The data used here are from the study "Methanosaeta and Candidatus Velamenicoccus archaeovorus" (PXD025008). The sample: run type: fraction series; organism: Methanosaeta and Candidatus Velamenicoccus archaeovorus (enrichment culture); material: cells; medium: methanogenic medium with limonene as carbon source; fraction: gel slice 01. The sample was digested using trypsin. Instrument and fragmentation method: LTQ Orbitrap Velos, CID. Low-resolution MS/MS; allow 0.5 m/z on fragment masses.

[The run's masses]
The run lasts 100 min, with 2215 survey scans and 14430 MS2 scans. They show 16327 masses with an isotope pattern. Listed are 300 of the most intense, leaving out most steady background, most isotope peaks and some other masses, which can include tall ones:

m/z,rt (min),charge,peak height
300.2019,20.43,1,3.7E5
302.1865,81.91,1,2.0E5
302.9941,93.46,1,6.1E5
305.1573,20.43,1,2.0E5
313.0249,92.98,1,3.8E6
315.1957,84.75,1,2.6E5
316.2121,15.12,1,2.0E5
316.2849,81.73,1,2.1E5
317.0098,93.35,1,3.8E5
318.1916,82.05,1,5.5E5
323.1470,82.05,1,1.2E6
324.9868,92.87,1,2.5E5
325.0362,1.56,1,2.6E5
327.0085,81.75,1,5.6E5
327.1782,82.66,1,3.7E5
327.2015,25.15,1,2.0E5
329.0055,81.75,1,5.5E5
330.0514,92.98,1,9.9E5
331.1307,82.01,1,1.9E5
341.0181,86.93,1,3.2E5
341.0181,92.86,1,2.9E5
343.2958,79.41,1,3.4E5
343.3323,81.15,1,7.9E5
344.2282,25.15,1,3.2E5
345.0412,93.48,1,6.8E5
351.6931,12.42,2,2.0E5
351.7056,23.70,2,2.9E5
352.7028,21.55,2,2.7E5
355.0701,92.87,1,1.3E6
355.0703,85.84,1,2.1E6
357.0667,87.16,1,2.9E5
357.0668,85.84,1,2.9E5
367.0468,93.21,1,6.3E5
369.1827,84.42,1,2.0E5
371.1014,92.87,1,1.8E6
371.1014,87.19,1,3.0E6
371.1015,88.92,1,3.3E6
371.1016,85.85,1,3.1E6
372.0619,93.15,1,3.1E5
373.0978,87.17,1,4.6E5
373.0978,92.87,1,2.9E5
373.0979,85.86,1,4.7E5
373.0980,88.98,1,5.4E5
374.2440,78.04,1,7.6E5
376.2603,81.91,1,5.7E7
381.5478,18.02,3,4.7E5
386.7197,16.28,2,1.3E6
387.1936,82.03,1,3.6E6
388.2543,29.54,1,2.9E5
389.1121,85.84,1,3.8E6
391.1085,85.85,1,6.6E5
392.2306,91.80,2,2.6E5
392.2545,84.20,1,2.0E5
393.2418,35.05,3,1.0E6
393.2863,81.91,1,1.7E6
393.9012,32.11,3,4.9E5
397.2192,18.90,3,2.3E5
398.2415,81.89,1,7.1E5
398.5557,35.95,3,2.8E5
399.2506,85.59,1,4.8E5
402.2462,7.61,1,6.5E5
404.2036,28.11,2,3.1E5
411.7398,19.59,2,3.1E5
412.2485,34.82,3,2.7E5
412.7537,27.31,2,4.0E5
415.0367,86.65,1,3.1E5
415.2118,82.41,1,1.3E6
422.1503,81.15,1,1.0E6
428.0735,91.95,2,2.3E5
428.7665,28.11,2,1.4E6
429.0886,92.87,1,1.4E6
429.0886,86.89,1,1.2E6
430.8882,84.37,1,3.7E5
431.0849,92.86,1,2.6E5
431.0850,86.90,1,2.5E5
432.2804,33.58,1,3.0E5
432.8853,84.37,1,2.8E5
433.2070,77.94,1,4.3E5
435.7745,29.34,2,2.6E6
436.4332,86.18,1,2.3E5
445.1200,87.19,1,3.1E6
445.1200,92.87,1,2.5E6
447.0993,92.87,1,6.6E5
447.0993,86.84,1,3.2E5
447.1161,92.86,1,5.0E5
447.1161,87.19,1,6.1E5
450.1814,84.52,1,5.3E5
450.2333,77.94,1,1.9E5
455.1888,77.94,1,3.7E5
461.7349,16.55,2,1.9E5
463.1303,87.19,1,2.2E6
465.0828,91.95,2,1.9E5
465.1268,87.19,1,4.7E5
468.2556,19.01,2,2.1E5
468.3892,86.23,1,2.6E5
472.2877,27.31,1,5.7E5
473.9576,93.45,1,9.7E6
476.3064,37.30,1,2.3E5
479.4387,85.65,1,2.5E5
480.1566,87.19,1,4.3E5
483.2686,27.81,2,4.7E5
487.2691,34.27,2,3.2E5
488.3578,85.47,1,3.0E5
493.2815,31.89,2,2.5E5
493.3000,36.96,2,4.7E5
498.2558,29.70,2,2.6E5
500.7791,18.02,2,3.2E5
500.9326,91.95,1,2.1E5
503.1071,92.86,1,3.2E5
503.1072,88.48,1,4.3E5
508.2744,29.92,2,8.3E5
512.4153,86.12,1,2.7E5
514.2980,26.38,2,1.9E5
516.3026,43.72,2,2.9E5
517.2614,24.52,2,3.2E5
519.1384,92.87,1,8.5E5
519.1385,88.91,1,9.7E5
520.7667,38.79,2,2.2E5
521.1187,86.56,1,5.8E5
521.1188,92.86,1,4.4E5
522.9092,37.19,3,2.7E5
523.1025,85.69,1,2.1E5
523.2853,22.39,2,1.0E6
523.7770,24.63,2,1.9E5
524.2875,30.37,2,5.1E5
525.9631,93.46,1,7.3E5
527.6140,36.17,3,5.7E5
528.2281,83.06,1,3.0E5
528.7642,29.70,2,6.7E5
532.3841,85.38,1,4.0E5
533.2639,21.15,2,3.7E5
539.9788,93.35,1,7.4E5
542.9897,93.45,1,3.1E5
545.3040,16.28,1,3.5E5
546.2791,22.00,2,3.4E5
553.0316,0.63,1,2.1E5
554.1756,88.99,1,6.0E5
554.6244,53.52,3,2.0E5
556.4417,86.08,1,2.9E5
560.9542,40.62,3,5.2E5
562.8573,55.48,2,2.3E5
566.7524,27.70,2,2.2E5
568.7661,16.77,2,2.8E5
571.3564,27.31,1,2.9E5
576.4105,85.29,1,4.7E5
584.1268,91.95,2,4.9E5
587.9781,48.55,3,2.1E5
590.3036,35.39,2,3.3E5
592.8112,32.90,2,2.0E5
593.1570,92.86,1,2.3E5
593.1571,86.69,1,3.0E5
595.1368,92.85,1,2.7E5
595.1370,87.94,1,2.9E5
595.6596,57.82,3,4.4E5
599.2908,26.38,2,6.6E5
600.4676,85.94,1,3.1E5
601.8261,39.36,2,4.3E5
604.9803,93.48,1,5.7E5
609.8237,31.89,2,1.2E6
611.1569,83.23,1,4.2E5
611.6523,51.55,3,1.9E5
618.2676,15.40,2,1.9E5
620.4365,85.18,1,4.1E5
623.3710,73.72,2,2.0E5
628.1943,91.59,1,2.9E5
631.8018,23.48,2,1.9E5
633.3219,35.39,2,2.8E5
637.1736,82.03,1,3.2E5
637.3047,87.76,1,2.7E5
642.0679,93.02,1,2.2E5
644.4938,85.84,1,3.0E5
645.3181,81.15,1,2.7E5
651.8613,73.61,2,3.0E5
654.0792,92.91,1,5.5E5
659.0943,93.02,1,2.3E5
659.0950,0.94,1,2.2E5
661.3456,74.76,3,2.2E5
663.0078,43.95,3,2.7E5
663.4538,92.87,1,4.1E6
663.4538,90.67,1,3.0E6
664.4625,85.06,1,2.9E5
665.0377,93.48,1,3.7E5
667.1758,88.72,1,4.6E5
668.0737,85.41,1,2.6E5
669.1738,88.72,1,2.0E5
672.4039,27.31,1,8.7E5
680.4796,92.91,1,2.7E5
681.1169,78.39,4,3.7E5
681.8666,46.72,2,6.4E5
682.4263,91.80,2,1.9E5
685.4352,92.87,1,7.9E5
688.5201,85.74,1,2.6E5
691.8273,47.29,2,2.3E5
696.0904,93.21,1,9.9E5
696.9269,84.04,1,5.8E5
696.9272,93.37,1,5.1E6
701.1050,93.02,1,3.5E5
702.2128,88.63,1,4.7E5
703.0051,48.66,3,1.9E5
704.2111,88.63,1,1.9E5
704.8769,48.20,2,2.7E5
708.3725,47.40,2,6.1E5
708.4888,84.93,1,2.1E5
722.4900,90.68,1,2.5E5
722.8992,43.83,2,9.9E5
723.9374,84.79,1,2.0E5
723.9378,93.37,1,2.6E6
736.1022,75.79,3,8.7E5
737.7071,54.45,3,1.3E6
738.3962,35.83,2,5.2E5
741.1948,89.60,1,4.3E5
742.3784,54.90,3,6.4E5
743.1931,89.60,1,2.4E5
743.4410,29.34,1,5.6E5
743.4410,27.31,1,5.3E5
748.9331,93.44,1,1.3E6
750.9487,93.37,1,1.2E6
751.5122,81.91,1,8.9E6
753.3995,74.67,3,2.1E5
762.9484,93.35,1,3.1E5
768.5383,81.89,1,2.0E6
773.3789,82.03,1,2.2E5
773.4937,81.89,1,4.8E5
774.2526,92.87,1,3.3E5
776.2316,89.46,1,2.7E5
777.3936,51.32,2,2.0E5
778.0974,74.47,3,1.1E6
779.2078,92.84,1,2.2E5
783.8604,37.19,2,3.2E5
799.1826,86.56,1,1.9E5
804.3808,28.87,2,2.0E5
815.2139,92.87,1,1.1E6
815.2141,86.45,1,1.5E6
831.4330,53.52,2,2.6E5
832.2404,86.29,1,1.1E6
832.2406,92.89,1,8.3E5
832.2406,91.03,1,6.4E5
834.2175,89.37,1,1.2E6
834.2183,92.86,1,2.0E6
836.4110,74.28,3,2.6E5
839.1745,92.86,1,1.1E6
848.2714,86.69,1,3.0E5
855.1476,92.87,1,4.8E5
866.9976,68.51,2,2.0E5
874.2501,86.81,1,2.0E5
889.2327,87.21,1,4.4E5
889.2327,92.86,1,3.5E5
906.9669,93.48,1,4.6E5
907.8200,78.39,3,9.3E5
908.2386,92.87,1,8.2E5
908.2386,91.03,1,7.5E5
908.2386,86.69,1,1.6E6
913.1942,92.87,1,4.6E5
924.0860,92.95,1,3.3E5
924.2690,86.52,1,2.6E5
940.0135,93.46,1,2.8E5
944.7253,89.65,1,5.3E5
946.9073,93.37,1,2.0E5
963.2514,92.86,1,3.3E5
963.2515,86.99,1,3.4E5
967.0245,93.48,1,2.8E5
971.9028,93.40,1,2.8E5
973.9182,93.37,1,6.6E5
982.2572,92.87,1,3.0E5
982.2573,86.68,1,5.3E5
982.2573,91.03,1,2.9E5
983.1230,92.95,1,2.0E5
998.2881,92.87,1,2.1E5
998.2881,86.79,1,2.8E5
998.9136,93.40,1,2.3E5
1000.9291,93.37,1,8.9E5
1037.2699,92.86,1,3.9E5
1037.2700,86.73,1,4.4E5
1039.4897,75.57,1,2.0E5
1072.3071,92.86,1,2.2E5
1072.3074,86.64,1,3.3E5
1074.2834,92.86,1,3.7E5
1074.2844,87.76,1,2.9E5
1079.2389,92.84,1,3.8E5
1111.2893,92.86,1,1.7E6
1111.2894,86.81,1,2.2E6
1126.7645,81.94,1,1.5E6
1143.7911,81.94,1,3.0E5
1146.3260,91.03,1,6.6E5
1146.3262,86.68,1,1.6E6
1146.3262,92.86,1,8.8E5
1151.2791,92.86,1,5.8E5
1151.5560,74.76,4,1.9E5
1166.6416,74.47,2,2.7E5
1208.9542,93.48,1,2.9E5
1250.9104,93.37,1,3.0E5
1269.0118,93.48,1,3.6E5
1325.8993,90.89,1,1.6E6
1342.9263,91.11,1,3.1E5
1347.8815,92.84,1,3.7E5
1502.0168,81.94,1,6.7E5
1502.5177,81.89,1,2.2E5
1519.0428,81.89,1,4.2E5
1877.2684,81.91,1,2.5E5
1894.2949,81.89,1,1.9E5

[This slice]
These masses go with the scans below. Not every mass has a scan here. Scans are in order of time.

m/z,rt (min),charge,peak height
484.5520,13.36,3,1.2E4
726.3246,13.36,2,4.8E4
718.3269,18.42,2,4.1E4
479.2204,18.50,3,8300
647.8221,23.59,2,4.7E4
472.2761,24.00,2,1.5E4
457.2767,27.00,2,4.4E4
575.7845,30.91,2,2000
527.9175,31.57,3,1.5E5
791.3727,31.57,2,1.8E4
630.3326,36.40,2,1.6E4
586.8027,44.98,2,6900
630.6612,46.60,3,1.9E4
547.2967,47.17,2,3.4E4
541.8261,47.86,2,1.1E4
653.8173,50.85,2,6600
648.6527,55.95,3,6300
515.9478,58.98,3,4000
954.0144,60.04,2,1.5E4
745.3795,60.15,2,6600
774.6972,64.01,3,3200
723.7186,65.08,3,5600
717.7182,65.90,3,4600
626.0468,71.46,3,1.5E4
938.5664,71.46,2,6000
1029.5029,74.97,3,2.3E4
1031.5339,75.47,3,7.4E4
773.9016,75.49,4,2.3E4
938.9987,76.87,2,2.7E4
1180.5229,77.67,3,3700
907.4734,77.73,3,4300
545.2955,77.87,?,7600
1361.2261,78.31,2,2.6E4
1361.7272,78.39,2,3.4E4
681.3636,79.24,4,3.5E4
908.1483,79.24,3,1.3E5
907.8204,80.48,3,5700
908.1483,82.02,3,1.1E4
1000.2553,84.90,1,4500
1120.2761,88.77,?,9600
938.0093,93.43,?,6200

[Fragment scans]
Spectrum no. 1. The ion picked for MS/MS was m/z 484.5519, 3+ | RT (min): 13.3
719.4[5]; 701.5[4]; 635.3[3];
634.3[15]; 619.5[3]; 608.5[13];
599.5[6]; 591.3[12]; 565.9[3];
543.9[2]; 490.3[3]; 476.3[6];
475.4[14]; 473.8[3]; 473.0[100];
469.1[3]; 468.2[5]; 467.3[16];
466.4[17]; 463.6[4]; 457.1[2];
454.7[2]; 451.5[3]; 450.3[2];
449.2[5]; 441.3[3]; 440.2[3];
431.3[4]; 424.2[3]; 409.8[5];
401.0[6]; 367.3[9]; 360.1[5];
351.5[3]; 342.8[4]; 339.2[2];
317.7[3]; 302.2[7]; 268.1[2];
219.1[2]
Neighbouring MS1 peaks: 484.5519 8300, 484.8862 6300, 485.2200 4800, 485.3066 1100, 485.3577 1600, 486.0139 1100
Putative peptide: AM[+15.9949]ETGQVQTGEER
Certainty: near certain
Peak annotations:
  490.3 y4
  591.3 y5 +T
  719.4 y6 +Q
  409.8 y7++ +V
  219.1 b2 +AM[+15.9949]
  449.2 b4 +ET
  634.3 b6 +GQ
  317.7 b6++
  367.3 b7++ +V
  608.5 y11-H2O++
  473.0 b9-H2O++
  635.3 b6 isotope

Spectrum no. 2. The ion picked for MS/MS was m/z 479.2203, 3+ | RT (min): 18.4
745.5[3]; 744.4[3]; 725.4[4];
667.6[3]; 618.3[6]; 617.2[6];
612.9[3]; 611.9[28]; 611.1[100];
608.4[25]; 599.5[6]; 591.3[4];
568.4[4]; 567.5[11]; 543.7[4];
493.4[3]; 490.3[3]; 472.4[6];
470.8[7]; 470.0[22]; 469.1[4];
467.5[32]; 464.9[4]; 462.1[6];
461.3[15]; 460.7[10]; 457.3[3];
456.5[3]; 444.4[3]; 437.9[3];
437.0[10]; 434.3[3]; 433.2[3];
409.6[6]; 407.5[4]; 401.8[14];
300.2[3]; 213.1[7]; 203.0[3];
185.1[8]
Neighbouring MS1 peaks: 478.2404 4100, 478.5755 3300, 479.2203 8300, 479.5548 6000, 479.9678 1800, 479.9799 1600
Putative peptide: AMETGQVQTGEER
Certainty: very likely
Peak annotations:
  591.3 y5
  203.0 b2 +AM
  608.4 y11-H2O++
  185.1 b2-H2O

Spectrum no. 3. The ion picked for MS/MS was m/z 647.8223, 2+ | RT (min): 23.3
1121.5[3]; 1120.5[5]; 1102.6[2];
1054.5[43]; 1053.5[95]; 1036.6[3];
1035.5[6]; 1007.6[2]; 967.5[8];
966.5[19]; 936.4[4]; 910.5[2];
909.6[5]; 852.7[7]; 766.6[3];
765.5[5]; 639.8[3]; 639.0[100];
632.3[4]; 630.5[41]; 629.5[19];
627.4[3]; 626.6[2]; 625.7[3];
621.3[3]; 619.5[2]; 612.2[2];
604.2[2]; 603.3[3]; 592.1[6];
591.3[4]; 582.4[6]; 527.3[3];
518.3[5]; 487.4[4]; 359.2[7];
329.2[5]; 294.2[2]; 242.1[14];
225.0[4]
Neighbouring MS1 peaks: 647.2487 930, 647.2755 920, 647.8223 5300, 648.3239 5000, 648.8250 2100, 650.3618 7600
Putative peptide: LQSGGSDYQAIR
Certainty: near certain
Peak annotations:
  359.2 y3 +AIR
  487.4 y4 +Q
  765.5 y6 +DY
  909.6 y8 +GS
  966.5 y9 +G
  1053.5 y10 +S
  527.3 y10++
  591.3 y11++ +Q
  242.1 b2 +LQ
  329.2 b3 +S
  936.4 b9
  1007.6 b10 +A
  1120.5 b11 +I
  632.3 y5-H2O
  1035.5 y10-H2O
  225.0 b2-NH3
  627.4 b7-H2O
  1102.6 b11-H2O
  639.0 precursor-H2O++
  910.5 y8 isotope
  967.5 y9 isotope
  1054.5 y10 isotope
  1121.5 b11 isotope

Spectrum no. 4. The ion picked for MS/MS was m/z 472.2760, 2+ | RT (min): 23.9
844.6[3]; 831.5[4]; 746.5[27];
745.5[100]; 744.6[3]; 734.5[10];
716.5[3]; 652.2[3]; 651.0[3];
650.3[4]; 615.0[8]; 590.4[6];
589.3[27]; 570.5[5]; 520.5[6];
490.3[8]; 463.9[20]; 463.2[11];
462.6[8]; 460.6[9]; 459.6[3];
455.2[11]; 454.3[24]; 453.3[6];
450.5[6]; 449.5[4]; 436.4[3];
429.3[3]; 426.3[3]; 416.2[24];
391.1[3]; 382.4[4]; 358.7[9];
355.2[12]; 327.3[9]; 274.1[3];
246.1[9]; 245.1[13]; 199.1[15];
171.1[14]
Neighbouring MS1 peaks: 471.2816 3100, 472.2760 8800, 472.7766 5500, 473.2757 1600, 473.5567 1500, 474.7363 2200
Putative peptide: VVGVVVEDK
Certainty: near certain
Peak annotations:
  391.1 y3 +EDK
  490.3 y4 +V
  589.3 y5 +V
  745.5 y7 +GV
  844.6 y8 +V
  199.1 b2 +VV
  355.2 b4 +GV
  454.3 b5 +V
  245.1 y2-NH3
  436.4 b5-H2O
  171.1 a2
  327.3 a4
  426.3 a5
  463.2 precursor-H2O++
  590.4 y5 isotope
  746.5 y7 isotope

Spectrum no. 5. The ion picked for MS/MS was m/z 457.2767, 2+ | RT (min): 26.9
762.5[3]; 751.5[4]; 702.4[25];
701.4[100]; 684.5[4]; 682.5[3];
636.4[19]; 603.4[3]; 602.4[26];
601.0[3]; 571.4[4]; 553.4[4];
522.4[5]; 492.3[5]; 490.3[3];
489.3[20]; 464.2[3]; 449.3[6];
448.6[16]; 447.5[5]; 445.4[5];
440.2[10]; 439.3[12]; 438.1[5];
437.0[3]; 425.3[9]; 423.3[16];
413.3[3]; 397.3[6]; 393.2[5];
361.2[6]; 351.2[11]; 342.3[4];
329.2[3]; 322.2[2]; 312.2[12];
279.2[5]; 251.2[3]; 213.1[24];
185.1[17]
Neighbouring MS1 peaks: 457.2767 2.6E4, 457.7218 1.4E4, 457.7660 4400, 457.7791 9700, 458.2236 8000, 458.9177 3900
Putative peptide: IVVLQEGR
Certainty: near certain
Peak annotations:
  361.2 y3 +EGR
  489.3 y4 +Q
  602.4 y5 +L
  701.4 y6 +V
  351.2 y6++
  213.1 b2 +IV
  312.2 b3 +V
  425.3 b4 +L
  553.4 b5 +Q
  682.5 b6 +E
  185.1 a2
  397.3 a4
  448.6 precursor-H2O++
  490.3 y4 isotope
  603.4 y5 isotope
  702.4 y6 isotope

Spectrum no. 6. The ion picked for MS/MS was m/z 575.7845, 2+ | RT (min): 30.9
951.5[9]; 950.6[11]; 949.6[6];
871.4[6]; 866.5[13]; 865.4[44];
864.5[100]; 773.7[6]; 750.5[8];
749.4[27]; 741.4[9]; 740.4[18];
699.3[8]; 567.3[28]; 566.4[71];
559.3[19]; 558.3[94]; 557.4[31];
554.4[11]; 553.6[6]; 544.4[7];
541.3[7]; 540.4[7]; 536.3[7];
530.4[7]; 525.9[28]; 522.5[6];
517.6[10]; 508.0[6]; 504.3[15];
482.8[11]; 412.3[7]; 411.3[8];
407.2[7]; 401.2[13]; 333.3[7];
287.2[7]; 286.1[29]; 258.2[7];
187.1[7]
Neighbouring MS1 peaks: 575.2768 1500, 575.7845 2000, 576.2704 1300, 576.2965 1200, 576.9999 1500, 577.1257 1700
Putative peptide: no confident match

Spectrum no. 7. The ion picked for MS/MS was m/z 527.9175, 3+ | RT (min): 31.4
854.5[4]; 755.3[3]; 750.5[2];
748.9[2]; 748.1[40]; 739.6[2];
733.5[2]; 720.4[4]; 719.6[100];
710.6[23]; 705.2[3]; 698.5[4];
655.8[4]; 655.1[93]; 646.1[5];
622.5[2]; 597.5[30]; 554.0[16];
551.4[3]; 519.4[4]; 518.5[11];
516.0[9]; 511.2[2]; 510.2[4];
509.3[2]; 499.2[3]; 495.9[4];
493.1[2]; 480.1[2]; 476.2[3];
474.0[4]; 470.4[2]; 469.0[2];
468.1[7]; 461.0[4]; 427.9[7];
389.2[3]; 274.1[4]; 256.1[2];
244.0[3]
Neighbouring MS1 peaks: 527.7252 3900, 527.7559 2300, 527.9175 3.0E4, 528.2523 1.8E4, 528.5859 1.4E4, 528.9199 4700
Putative peptide: SGEDSADAVQAEFKK
Certainty: near certain
Peak annotations:
  551.4 y4
  622.5 y5 +A
  750.5 y6 +Q
  461.0 y8++ +AV
  518.5 y9++ +D
  554.0 y10++ +A
  597.5 y11++ +S
  655.1 y12++ +D
  719.6 y13++ +E
  748.1 y14++ +G
  274.1 b3 +SGE
  389.2 b4 +D
  476.2 b5 +S
  516.0 b11++
  710.6 y13-H2O++

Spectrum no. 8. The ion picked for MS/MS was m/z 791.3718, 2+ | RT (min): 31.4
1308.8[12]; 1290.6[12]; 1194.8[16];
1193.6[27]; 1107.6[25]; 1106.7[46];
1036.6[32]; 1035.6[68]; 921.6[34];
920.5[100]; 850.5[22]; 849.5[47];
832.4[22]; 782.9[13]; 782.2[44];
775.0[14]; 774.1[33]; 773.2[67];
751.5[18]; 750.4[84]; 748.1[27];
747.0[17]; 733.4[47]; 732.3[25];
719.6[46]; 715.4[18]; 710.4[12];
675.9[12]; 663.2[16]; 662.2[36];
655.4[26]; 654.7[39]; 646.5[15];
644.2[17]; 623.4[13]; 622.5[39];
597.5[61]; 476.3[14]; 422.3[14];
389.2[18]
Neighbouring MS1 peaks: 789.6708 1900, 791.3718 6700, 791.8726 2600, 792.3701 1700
The same neutral mass as scan 7, at another charge and at about the same time. The peaks in common include that scan's b4, b5, y5, y6, y11++, y12++, y13++ and y14++.
Putative peptide: SGEDSADAVQAEFKK
Certainty: near certain
Peak annotations:
  422.3 y3 +FKK
  622.5 y5 +AE
  750.4 y6 +Q
  849.5 y7 +V
  920.5 y8 +A
  1035.6 y9 +D
  1106.7 y10 +A
  1193.6 y11 +S
  597.5 y11++
  1308.8 y12 +D
  654.7 y12++
  719.6 y13++ +E
  748.1 y14++ +G
  389.2 b4
  476.3 b5 +S
  662.2 b7 +AD
  733.4 b8 +A
  832.4 b9 +V
  644.2 b7-H2O
  1290.6 b13-NH3
  782.2 precursor-H2O++
  623.4 y5 isotope
  663.2 b7 isotope
  751.5 y6 isotope
  850.5 y7 isotope
  921.6 y8 isotope
  1036.6 y9 isotope
  1107.6 y10 isotope
  1194.8 y11 isotope

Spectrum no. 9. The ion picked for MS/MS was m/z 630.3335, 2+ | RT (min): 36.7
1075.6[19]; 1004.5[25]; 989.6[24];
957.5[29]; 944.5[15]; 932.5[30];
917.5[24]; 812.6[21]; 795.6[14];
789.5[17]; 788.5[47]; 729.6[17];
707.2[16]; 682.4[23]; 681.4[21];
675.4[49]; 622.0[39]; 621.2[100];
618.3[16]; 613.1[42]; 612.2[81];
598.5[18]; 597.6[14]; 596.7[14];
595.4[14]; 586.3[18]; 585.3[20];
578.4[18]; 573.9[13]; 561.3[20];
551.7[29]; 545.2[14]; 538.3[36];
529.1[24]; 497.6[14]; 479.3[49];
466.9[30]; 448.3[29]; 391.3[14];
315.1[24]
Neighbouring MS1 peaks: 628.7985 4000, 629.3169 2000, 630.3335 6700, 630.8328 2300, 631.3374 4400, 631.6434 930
Putative peptide: LAASELNIGESR
Certainty: near certain
Peak annotations:
  391.3 y3 +ESR
  448.3 y4 +G
  561.3 y5 +I
  675.4 y6 +N
  788.5 y7 +L
  917.5 y8 +E
  1004.5 y9 +S
  1075.6 y10 +A
  538.3 y10++
  573.9 y11++ +A
  585.3 b6
  812.6 b8 +NI
  681.4 b7-H2O
  682.4 b7-NH3
  315.1 a4
  621.2 precursor-H2O++
  789.5 y7 isotope

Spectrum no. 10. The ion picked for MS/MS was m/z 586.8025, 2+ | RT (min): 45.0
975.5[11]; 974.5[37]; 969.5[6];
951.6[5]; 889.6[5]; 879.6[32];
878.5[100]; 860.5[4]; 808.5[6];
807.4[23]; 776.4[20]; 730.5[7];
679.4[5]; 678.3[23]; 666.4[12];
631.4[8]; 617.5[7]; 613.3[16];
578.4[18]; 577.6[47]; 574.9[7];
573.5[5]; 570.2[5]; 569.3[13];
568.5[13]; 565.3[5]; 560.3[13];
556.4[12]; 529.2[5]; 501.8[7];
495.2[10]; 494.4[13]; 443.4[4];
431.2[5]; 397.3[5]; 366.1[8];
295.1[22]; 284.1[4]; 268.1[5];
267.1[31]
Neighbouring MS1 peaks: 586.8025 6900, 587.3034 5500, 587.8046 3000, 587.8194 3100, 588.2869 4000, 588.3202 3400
Putative peptide: FFAETPIYGK
Certainty: near certain
Peak annotations:
  678.3 y6
  807.4 y7 +E
  878.5 y8 +A
  295.1 b2 +FF
  366.1 b3 +A
  969.5 b8
  560.3 y5-NH3
  860.5 y8-H2O
  951.6 b8-H2O
  267.1 a2
  679.4 y6 isotope
  808.5 y7 isotope
  879.6 y8 isotope

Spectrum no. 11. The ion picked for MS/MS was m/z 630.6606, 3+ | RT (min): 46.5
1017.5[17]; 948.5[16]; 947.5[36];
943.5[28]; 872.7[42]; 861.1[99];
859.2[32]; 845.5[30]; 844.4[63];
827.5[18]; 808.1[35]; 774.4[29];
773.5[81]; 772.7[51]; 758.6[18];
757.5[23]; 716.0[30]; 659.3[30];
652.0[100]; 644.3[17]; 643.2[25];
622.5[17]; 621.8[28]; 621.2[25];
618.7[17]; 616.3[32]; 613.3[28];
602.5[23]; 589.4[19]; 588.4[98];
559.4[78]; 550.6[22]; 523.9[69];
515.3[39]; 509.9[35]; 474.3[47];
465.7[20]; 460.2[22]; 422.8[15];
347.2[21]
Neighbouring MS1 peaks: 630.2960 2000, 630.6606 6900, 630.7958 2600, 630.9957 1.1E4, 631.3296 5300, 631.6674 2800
Putative peptide: GRELNYDVVANAGALAEK
Certainty: near certain
Peak annotations:
  347.2 y3 +AEK
  460.2 y4 +L
  588.4 y6 +GA
  659.3 y7 +A
  773.5 y8 +N
  844.4 y9 +A
  422.8 y9++
  943.5 y10 +V
  947.5 b8
  474.3 b8++
  523.9 b9++ +V
  559.4 b10++ +A
  616.3 b11++ +N
  652.0 b12++ +A
  716.0 b14++ +GA
  772.7 b15++ +L
  808.1 b16++ +A
  872.7 b17++ +E
  589.4 y6 isotope
  845.5 y9 isotope
  948.5 b8 isotope

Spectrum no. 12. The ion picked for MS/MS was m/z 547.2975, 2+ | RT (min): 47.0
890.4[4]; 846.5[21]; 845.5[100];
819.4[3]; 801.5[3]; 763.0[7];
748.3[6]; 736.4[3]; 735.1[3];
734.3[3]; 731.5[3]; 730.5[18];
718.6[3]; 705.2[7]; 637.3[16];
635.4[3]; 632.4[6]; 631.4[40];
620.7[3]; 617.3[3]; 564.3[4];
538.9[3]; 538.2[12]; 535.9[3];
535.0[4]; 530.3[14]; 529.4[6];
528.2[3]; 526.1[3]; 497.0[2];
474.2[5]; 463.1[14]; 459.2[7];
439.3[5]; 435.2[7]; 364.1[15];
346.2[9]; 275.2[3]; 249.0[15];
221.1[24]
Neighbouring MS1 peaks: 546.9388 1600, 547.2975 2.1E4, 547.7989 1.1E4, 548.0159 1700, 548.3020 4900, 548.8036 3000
Putative peptide: M[+15.9949]TDKKDLVK
Certainty: likely
Peak annotations:
  730.5 y6
  845.5 y7 +D
  249.0 b2 +M[+15.9949]T
  364.1 b3 +D
  346.2 b3-H2O
  221.1 a2
  538.2 precursor-H2O++
  731.5 y6 isotope
  846.5 y7 isotope

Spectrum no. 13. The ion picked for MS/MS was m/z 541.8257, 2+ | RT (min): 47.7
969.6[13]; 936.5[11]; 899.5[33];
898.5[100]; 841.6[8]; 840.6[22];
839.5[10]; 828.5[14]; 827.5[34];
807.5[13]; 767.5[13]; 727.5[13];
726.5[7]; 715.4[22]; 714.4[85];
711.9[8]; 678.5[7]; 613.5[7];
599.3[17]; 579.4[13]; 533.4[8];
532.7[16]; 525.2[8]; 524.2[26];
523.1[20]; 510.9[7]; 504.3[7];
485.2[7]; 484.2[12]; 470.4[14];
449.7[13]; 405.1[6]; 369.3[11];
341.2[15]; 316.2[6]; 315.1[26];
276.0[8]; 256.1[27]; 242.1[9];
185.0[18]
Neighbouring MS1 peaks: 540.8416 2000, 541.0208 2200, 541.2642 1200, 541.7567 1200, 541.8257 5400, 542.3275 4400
Putative peptide: IAALDEPLLK
Certainty: near certain
Peak annotations:
  470.4 y4
  599.3 y5 +E
  714.4 y6 +D
  827.5 y7 +L
  898.5 y8 +A
  969.6 y9 +A
  185.0 b2 +IA
  256.1 b3 +A
  369.3 b4 +L
  484.2 b5 +D
  936.5 b9
  242.1 y2-H2O
  341.2 a4
  532.7 precursor-H2O++
  715.4 y6 isotope
  828.5 y7 isotope
  899.5 y8 isotope

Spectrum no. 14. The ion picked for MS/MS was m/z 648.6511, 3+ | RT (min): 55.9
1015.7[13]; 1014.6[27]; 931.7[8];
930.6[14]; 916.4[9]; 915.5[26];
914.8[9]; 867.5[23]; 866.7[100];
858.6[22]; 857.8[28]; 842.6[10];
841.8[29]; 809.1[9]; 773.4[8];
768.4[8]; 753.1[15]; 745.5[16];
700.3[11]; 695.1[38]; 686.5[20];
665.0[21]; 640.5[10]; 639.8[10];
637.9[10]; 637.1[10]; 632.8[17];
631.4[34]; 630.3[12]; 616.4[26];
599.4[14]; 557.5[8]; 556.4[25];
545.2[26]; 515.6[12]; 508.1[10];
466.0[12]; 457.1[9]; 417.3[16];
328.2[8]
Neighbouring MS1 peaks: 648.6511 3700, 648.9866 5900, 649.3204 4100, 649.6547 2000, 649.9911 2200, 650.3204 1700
Putative peptide: VIDLDPDFVGQEAQQNR
Certainty: near certain
Peak annotations:
  417.3 y3 +QNR
  616.4 y5 +AQ
  745.5 y6 +E
  930.6 y8 +GQ
  466.0 y8++
  515.6 y9++ +V
  695.1 y12++ +PDF
  809.1 y14++ +LD
  866.7 y15++ +D
  328.2 b3 +VID
  556.4 b5 +LD
  768.4 b7 +PD
  915.5 b8 +F
  1014.6 b9 +V
  508.1 b9++
  665.0 b12++ +GQE
  599.4 y5-NH3
  557.5 b5 isotope
  916.4 b8 isotope
  931.7 y8 isotope
  1015.7 b9 isotope

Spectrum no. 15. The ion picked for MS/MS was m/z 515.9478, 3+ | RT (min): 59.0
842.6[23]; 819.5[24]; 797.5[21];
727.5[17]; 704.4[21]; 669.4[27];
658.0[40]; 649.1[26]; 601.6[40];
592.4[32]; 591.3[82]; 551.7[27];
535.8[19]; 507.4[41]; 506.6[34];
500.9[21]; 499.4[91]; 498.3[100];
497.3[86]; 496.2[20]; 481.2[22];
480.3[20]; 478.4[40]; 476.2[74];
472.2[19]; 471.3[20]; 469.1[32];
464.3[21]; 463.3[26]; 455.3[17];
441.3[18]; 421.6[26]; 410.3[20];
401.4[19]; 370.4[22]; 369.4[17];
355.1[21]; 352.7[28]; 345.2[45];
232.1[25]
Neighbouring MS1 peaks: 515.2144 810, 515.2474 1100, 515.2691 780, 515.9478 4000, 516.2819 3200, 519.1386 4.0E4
Putative peptide: GIKLESVDLDMLGR
Certainty: very likely
Peak annotations:
  232.1 y2 +GR
  345.2 y3 +L
  476.2 y4 +M
  591.3 y5 +D
  704.4 y6 +L
  352.7 y6++
  819.5 y7 +D
  410.3 y7++
  497.3 y13+++
  727.5 b7
  842.6 b8 +D
  421.6 b8++
  478.4 b9++ +L
  535.8 b10++ +D
  601.6 b11++ +M
  658.0 b12++ +L
  649.1 b12-H2O++
  592.4 y5 isotope

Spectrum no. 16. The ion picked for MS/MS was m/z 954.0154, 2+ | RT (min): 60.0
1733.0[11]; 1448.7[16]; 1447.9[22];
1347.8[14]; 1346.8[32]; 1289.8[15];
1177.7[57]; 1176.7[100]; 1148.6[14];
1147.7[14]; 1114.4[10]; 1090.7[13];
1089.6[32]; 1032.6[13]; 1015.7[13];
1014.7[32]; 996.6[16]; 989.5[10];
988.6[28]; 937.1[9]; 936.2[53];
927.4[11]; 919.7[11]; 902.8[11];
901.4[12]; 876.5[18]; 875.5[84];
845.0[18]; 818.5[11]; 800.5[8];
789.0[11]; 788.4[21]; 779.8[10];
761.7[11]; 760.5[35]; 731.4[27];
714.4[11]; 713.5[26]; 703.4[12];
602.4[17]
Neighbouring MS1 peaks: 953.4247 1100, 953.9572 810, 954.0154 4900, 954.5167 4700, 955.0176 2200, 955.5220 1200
Putative peptide: AFIQTGISTIDGTNTLVR
Certainty: near certain
Peak annotations:
  602.4 y5
  703.4 y6 +T
  760.5 y7 +G
  875.5 y8 +D
  988.6 y9 +I
  1089.6 y10 +T
  1176.7 y11 +S
  1289.8 y12 +I
  1346.8 y13 +G
  1447.9 y14 +T
  788.4 y15++ +Q
  845.0 y16++ +I
  731.4 b7
  818.5 b8 +S
  919.7 b9 +T
  1032.6 b10 +I
  1147.7 b11 +D
  1733.0 b17
  713.5 b7-H2O
  800.5 b8-H2O
  1014.7 b10-H2O
  761.7 y7 isotope
  876.5 y8 isotope
  989.5 y9 isotope
  1015.7 b10-H2O isotope
  1090.7 y10 isotope
  1177.7 y11 isotope
  1347.8 y13 isotope
  1448.7 y14 isotope

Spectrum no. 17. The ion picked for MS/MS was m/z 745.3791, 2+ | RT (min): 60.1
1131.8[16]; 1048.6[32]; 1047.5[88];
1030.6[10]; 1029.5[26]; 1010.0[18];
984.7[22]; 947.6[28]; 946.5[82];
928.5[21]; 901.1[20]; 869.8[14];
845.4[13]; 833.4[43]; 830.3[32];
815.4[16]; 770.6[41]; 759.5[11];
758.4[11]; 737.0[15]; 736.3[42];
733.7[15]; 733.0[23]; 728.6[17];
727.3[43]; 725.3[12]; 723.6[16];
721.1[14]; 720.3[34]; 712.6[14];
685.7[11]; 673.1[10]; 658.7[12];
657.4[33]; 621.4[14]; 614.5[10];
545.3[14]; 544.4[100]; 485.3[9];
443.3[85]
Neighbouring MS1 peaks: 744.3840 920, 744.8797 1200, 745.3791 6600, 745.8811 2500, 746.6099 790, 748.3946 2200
Putative peptide: DGGEFDVLLTPQAK
Certainty: near certain
Peak annotations:
  443.3 y4
  544.4 y5 +T
  657.4 y6 +L
  770.6 y7 +L
  984.7 y9 +DV
  1131.8 y10 +F
  621.4 b6
  720.3 b7 +V
  833.4 b8 +L
  946.5 b9 +L
  1047.5 b10 +T
  815.4 b8-H2O
  928.5 b9-H2O
  1029.5 b10-H2O
  736.3 precursor-H2O++
  545.3 y5 isotope
  721.1 b7 isotope
  947.6 b9 isotope
  1030.6 b10-H2O isotope
  1048.6 b10 isotope

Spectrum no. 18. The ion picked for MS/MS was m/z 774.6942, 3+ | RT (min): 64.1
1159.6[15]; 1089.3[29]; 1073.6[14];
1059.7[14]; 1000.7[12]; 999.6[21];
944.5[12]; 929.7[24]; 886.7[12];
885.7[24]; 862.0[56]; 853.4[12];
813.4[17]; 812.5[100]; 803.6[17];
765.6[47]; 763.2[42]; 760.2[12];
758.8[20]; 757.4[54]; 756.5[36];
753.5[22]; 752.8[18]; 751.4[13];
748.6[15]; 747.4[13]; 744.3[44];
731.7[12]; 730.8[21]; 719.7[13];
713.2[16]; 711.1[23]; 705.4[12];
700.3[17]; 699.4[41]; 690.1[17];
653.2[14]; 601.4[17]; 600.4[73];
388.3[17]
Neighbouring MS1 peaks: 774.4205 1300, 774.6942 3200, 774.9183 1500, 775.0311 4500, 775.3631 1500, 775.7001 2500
Putative peptide: SSTM[+15.9949]M[+15.9949]QFVESYNWVPSIGVK
Certainty: very likely
Peak annotations:
  600.4 y6
  699.4 y7 +V
  885.7 y8 +W
  999.6 y9 +N
  690.1 y12++ +ESY
  944.5 b8
  1073.6 b9 +E
  719.7 b12++ +SYN
  812.5 b13++ +W
  862.0 b14++ +V
  653.2 b11-H2O++
  601.4 y6 isotope
  700.3 y7 isotope
  886.7 y8 isotope
  1000.7 y9 isotope

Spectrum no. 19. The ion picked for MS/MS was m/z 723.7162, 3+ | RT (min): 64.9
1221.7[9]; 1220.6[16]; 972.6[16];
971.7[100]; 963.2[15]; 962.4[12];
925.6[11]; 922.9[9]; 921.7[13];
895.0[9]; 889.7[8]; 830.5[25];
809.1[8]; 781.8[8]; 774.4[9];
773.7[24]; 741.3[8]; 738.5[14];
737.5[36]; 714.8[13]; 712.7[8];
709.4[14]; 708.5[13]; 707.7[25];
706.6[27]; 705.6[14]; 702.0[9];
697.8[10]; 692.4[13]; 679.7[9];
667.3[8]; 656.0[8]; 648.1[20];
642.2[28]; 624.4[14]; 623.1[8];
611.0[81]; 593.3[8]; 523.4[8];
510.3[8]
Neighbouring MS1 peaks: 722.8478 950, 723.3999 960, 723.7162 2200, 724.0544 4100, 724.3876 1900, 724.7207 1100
Putative peptide: NIPLDAIPDPSDTQVIVYAK
Certainty: very likely
Peak annotations:
  593.3 y5
  692.4 y6 +V
  921.7 y8 +TQ
  1220.6 y11 +PSD
  611.0 y11++
  773.7 y14++ +IPD
  809.1 y15++ +A
  971.7 y18++ +PLD
  624.4 b6
  737.5 b7 +I
  895.0 b17++
  738.5 b7 isotope
  922.9 y8 isotope
  1221.7 y11 isotope

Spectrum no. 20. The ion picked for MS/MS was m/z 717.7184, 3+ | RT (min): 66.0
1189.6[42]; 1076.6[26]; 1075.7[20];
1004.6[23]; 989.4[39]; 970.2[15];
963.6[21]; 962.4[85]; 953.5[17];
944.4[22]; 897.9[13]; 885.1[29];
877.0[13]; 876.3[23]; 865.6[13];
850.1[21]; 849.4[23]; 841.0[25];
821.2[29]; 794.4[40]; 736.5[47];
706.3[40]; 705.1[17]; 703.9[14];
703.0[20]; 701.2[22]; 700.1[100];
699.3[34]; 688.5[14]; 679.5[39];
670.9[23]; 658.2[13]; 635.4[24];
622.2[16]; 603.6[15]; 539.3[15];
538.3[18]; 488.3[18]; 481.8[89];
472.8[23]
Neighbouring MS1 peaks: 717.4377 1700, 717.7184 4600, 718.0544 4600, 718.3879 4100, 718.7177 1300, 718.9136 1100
Putative peptide: VIGIAGPGEPLANPETFEALR
Certainty: near certain
Peak annotations:
  488.3 y4
  635.4 y5 +F
  736.5 y6 +T
  865.6 y7 +E
  962.4 y8 +P
  481.8 y8++
  1076.6 y9 +N
  679.5 y12++ +PLA
  821.2 y15++ +PGE
  849.4 y16++ +G
  885.1 y17++ +A
  970.2 y19++ +GI
  794.4 b9
  1004.6 b11 +PL
  1075.7 b12 +A
  538.3 b12++
  1189.6 b13 +N
  989.4 b20++
  963.6 y8 isotope

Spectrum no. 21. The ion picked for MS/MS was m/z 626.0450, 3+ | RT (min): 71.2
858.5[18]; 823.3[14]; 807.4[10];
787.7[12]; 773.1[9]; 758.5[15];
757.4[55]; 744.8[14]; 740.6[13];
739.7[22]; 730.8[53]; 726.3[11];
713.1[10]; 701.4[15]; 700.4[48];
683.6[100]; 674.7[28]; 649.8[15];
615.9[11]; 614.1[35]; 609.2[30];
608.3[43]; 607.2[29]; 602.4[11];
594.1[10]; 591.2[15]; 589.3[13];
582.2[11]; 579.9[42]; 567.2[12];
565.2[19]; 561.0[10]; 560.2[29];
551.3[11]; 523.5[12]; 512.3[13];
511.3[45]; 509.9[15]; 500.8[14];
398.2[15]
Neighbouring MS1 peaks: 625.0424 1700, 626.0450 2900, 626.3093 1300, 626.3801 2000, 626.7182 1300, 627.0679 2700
Putative peptide: VNAIIPPLSLTGPTLTIR
Certainty: very likely
Peak annotations:
  700.4 y6
  757.4 y7 +G
  858.5 y8 +T
  683.6 y13++
  398.2 b4
  511.3 b5 +I
  608.3 b6 +P
  509.9 b10++
  579.9 b12-H2O++
  512.3 b5 isotope
  701.4 y6 isotope
  758.5 y7 isotope

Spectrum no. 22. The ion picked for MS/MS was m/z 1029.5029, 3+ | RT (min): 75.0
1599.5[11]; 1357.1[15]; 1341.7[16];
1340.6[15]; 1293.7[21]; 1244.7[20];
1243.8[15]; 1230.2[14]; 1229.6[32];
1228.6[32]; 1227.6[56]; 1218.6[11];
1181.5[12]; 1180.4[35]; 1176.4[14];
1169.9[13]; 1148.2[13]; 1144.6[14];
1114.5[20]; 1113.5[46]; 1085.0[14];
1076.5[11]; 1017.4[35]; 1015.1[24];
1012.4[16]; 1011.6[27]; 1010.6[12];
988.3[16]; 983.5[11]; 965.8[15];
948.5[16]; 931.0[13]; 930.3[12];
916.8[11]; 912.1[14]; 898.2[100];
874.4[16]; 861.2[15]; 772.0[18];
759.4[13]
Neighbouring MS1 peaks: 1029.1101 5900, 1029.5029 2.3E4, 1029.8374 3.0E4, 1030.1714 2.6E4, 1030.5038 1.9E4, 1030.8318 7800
Putative peptide: AASISAVSDNLITGELGFINPDYYEAEAR
Certainty: very likely
Peak annotations:
  1113.5 y9
  1227.6 y10 +N
  1340.6 y11 +I
  1293.7 y23++
  1243.8 b13
  772.0 b16++ +GEL
  874.4 b18++ +GF
  931.0 b19++ +I
  1357.1 b26++
  1011.6 b11-H2O
  1114.5 y9 isotope
  1228.6 y10 isotope

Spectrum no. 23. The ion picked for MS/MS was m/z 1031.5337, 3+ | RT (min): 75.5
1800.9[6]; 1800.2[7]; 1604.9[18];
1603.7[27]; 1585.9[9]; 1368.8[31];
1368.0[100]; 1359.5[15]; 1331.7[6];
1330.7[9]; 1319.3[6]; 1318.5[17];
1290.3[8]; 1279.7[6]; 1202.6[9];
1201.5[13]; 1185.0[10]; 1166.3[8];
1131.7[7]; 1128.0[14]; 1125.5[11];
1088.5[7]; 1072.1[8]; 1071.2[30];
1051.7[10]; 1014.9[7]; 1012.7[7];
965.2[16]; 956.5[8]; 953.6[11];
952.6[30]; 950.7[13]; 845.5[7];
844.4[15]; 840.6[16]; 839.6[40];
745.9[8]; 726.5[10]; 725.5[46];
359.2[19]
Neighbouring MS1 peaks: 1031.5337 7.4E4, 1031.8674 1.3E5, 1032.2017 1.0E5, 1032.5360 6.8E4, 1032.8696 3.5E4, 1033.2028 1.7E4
Putative peptide: ILPEEDM[+15.9949]PFLEDGTPVELVLNPLGVPSR
Certainty: very likely
Peak annotations:
  359.2 y3 +PSR
  725.5 y7
  839.6 y8 +N
  952.6 y9 +L
  1051.7 y10 +V
  745.9 y14++
  1125.5 y21++
  844.4 b7
  1088.5 b9 +PF
  1201.5 b10 +L
  1330.7 b11 +E
  1603.7 b14 +DGT
  965.2 b17++ +PVE
  1071.2 b19++ +LV
  1128.0 b20++ +L
  1185.0 b21++ +N
  1318.5 b24++ +PLG
  1368.0 b25++ +V
  1585.9 b14-H2O
  1012.7 b18-H2O++
  726.5 y7 isotope
  840.6 y8 isotope
  845.5 b7 isotope
  953.6 y9 isotope
  1202.6 b10 isotope
  1331.7 b11 isotope

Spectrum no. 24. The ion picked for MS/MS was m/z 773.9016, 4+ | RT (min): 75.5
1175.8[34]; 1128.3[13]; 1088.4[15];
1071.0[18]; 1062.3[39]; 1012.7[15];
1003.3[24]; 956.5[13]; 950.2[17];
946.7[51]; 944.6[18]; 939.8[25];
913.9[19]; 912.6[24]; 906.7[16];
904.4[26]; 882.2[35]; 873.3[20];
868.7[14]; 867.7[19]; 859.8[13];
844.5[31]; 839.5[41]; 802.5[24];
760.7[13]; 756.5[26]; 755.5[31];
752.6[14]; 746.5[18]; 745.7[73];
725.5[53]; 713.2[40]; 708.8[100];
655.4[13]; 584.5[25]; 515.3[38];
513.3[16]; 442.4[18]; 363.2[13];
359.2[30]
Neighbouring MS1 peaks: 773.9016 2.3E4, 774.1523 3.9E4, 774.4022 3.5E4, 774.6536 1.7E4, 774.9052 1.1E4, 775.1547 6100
The same neutral mass as scan 23, at another charge and at about the same time. Recurring here: scan 23's b7, b9, b19++, y3, y7, y8 and y14++.
Putative peptide: ILPEEDM[+15.9949]PFLEDGTPVELVLNPLGVPSR
Certainty: very likely
Peak annotations:
  359.2 y3 +PSR
  515.3 y5 +GV
  725.5 y7 +PL
  363.2 y7++
  839.5 y8 +N
  745.7 y14++
  882.2 y17++ +DGT
  946.7 y18++ +E
  1003.3 y19++ +L
  844.5 b7
  1088.4 b9 +PF
  802.5 b14++
  1071.0 b19++
  1012.7 b18-H2O++
  1062.3 b19-H2O++
  1175.8 b21-H2O++

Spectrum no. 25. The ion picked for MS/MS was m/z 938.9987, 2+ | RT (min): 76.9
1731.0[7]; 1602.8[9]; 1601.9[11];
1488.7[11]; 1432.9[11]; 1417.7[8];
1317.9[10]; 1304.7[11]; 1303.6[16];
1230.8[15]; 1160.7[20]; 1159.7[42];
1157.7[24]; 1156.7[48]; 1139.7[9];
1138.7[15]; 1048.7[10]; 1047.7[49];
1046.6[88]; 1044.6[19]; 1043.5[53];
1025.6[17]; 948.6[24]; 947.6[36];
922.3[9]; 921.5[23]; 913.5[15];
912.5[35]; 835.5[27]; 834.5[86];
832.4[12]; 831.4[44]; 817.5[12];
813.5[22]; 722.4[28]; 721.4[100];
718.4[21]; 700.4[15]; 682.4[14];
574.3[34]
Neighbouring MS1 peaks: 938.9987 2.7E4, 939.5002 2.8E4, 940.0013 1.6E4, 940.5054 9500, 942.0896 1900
Putative peptide: ESDLDSAIVLIFNAIEK
Certainty: near certain
Peak annotations:
  574.3 y5
  721.4 y6 +F
  834.5 y7 +I
  947.6 y8 +L
  1046.6 y9 +V
  1159.7 y10 +I
  1230.8 y11 +A
  1317.9 y12 +S
  1432.9 y13 +D
  718.4 b7
  831.4 b8 +I
  1043.5 b10 +VL
  1156.7 b11 +I
  1303.6 b12 +F
  1417.7 b13 +N
  1488.7 b14 +A
  1601.9 b15 +I
  817.5 y7-NH3
  700.4 b7-H2O
  813.5 b8-H2O
  912.5 b9-H2O
  1025.6 b10-H2O
  1138.7 b11-H2O
  722.4 y6 isotope
  832.4 b8 isotope
  835.5 y7 isotope
  913.5 b9-H2O isotope
  948.6 y8 isotope
  1044.6 b10 isotope
  1047.7 y9 isotope
  1139.7 b11-H2O isotope
  1157.7 b11 isotope
  1160.7 y10 isotope
  1304.7 b12 isotope
  1602.8 b15 isotope

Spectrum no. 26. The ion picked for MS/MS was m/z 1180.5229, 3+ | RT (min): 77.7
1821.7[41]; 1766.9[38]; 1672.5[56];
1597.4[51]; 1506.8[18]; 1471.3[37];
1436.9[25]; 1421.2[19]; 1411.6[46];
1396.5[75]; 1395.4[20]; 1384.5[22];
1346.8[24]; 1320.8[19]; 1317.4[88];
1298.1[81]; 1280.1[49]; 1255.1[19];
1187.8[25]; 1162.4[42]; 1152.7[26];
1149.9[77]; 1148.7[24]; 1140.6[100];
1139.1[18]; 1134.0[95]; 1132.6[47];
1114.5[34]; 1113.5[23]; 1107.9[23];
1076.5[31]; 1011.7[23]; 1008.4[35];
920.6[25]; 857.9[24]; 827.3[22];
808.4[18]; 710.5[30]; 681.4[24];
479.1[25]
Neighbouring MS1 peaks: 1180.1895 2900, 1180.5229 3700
Putative peptide: not identified

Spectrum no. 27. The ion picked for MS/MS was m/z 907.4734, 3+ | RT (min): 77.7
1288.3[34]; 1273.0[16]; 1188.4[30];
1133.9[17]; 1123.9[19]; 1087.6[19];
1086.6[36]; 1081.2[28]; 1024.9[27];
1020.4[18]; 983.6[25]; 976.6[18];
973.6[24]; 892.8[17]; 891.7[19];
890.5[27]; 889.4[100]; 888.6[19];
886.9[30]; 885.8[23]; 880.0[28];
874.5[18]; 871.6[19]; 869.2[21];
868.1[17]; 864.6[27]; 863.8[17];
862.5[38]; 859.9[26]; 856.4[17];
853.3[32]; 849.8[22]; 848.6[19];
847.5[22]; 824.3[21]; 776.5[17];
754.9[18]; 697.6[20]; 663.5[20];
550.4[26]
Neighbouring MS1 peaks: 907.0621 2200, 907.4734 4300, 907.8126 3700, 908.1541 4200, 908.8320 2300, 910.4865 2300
Putative peptide: no reliable match

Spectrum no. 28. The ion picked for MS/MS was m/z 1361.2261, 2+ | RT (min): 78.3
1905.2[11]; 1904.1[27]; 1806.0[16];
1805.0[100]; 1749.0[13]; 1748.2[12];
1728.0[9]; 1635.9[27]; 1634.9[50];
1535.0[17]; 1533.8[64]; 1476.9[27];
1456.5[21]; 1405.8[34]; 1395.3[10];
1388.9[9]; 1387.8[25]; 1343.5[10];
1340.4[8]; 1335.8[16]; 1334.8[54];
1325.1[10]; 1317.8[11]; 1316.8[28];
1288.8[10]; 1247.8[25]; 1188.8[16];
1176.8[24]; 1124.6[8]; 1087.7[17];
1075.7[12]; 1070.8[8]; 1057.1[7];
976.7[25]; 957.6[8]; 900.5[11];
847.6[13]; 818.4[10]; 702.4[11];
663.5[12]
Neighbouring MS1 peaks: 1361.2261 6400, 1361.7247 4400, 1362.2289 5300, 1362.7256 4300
Putative peptide: VNAASEFVVGLTGAASATVEALIQQFK
Certainty: near certain
Peak annotations:
  663.5 y5
  847.6 y7 +AL
  976.7 y8 +E
  1075.7 y9 +V
  1176.8 y10 +T
  1247.8 y11 +A
  1334.8 y12 +S
  1405.8 y13 +A
  1476.9 y14 +A
  1533.8 y15 +G
  1634.9 y16 +T
  1748.2 y17 +L
  1805.0 y18 +G
  1904.1 y19 +V
  818.4 b8
  1087.7 b11 +VGL
  1188.8 b12 +T
  1316.8 b14 +GA
  1387.8 b15 +A
  702.4 b7-NH3
  900.5 b9-NH3
  957.6 b10-NH3
  1070.8 b11-NH3
  1728.0 b19-H2O
  1288.8 a14
  1335.8 y12 isotope
  1388.9 b15 isotope
  1535.0 y15 isotope
  1635.9 y16 isotope
  1806.0 y18 isotope
  1905.2 y19 isotope

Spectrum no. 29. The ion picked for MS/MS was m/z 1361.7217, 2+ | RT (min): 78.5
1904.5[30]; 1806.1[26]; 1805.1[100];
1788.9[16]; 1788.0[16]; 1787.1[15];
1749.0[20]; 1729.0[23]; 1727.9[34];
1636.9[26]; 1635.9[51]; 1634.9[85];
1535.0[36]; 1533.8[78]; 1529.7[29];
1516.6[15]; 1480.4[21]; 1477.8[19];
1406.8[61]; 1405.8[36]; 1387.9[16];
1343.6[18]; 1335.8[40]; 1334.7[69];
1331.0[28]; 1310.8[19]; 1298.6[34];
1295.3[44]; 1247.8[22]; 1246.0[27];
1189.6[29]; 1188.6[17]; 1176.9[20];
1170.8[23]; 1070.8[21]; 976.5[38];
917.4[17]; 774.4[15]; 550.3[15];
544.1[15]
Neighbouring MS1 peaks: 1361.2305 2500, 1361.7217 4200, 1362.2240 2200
Putative peptide: VNAASEFVVGLTGAASATVEALIQQFK at M+1
Certainty: very likely
Peak annotations:
  550.3 y4
  976.5 y8
  1247.8 y11 +ATV
  1334.7 y12 +S
  1405.8 y13 +A
  1533.8 y15 +GA
  1634.9 y16 +T
  1805.1 y18 +GL
  917.4 b9
  1188.6 b12 +GLT
  1170.8 b12-H2O
  1298.6 b14-H2O
  1727.9 b19-H2O
  1387.9 b15 or y13-H2O
  1335.8 y12 isotope
  1535.0 y15 isotope
  1635.9 y16 isotope
  1729.0 b19-H2O isotope
  1806.1 y18 isotope

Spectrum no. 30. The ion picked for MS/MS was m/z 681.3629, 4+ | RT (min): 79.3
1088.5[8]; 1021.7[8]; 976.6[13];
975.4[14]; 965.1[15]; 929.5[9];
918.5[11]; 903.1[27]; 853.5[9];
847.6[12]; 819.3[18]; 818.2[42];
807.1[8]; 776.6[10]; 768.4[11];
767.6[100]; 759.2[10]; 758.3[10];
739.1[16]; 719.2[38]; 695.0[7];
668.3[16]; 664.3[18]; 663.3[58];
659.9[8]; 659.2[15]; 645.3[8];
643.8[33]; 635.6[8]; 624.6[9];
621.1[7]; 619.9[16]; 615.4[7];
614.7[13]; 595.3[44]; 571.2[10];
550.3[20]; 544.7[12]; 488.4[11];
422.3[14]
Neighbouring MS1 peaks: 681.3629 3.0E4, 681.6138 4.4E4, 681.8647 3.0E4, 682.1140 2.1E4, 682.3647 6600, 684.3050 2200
Putative peptide: VN[+0.9840]AASEFVVGLTGAASATVEALIQQFK
Certainty: very likely
Peak annotations:
  422.3 y3 +QFK
  550.3 y4 +Q
  663.3 y5 +I
  776.6 y6 +L
  847.6 y7 +A
  739.1 y14++
  767.6 y15++ +G
  818.2 y16++ +T
  903.1 y18++ +GL
  918.5 b9
  975.4 b10 +G
  1088.5 b11 +L
  595.3 b12++ +T
  645.3 y5-H2O
  929.5 b20-H2O++
  965.1 b21-H2O++
  1021.7 b22-H2O++
  664.3 y5 isotope

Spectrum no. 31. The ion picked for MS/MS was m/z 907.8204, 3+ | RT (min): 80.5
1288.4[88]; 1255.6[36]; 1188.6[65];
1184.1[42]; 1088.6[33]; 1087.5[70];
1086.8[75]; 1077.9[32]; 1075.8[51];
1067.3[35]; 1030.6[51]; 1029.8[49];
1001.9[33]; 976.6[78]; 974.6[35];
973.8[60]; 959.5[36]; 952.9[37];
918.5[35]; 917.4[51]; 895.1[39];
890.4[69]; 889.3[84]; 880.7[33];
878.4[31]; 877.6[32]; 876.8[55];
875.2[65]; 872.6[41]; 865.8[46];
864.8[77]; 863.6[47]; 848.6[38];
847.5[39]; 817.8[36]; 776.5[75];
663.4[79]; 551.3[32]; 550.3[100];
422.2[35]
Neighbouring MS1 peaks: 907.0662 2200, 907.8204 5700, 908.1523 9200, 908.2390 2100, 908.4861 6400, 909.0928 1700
Same neutral mass as scan 28, at another charge, but 2 min later. Recurring here: that scan's b11, b12, y5, y7 and y8.
Putative peptide: VNAASEFVVGLTGAASATVEALIQQFK
Certainty: near certain
Peak annotations:
  422.2 y3 +QFK
  550.3 y4 +Q
  663.4 y5 +I
  776.5 y6 +L
  847.5 y7 +A
  976.6 y8 +E
  817.8 y16++
  952.9 y19++ +VGL
  1184.1 y23++
  917.4 b9
  1087.5 b11 +GL
  1188.6 b12 +T
  973.8 b21++
  1086.8 b23++ +LI
  1288.4 b26++ +QQF
  1075.8 y21++ or y9
  551.3 y4 isotope
  918.5 b9 isotope
  1088.6 b11 isotope

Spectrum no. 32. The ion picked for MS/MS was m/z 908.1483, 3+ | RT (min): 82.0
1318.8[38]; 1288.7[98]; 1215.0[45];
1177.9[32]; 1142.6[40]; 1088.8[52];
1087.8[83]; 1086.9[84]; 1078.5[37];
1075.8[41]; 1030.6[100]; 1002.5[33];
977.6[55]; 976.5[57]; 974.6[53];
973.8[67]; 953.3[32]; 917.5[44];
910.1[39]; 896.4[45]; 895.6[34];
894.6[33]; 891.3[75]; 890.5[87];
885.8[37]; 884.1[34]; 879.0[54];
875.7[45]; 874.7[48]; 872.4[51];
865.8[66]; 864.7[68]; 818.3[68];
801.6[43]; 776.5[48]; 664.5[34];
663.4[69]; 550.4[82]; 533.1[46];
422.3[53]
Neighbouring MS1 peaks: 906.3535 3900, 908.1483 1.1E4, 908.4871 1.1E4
Putative peptide: no confident match

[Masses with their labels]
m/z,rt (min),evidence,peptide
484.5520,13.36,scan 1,AM[+15.9949]ETGQVQTGEER
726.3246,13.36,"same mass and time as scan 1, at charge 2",AM[+15.9949]ETGQVQTGEER
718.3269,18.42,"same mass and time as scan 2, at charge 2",AMETGQVQTGEER
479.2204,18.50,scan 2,AMETGQVQTGEER
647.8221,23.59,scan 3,LQSGGSDYQAIR
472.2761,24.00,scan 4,VVGVVVEDK
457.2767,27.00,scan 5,IVVLQEGR
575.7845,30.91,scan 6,unassigned
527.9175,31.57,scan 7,SGEDSADAVQAEFKK
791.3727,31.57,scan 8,SGEDSADAVQAEFKK
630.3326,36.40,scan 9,LAASELNIGESR
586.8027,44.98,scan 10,FFAETPIYGK
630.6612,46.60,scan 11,GRELNYDVVANAGALAEK
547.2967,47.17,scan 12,M[+15.9949]TDKKDLVK (uncertain)
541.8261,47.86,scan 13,IAALDEPLLK
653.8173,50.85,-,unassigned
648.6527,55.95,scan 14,VIDLDPDFVGQEAQQNR
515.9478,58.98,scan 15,GIKLESVDLDMLGR
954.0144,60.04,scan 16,AFIQTGISTIDGTNTLVR
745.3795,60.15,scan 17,DGGEFDVLLTPQAK
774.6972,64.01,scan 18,SSTM[+15.9949]M[+15.9949]QFVESYNWVPSIGVK
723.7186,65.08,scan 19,NIPLDAIPDPSDTQVIVYAK
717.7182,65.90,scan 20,VIGIAGPGEPLANPETFEALR
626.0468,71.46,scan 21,VNAIIPPLSLTGPTLTIR
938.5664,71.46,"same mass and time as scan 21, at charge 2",VNAIIPPLSLTGPTLTIR
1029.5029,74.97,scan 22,AASISAVSDNLITGELGFINPDYYEAEAR
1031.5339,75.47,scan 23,ILPEEDM[+15.9949]PFLEDGTPVELVLNPLGVPSR
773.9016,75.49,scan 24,ILPEEDM[+15.9949]PFLEDGTPVELVLNPLGVPSR
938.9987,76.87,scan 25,ESDLDSAIVLIFNAIEK
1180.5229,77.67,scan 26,unassigned
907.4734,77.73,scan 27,unassigned
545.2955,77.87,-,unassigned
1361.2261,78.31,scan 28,VNAASEFVVGLTGAASATVEALIQQFK
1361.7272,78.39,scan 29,VNAASEFVVGLTGAASATVEALIQQFK at M+1
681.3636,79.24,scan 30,VN[+0.9840]AASEFVVGLTGAASATVEALIQQFK
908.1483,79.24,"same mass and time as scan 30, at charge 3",VN[+0.9840]AASEFVVGLTGAASATVEALIQQFK
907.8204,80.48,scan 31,VNAASEFVVGLTGAASATVEALIQQFK
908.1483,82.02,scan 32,unassigned
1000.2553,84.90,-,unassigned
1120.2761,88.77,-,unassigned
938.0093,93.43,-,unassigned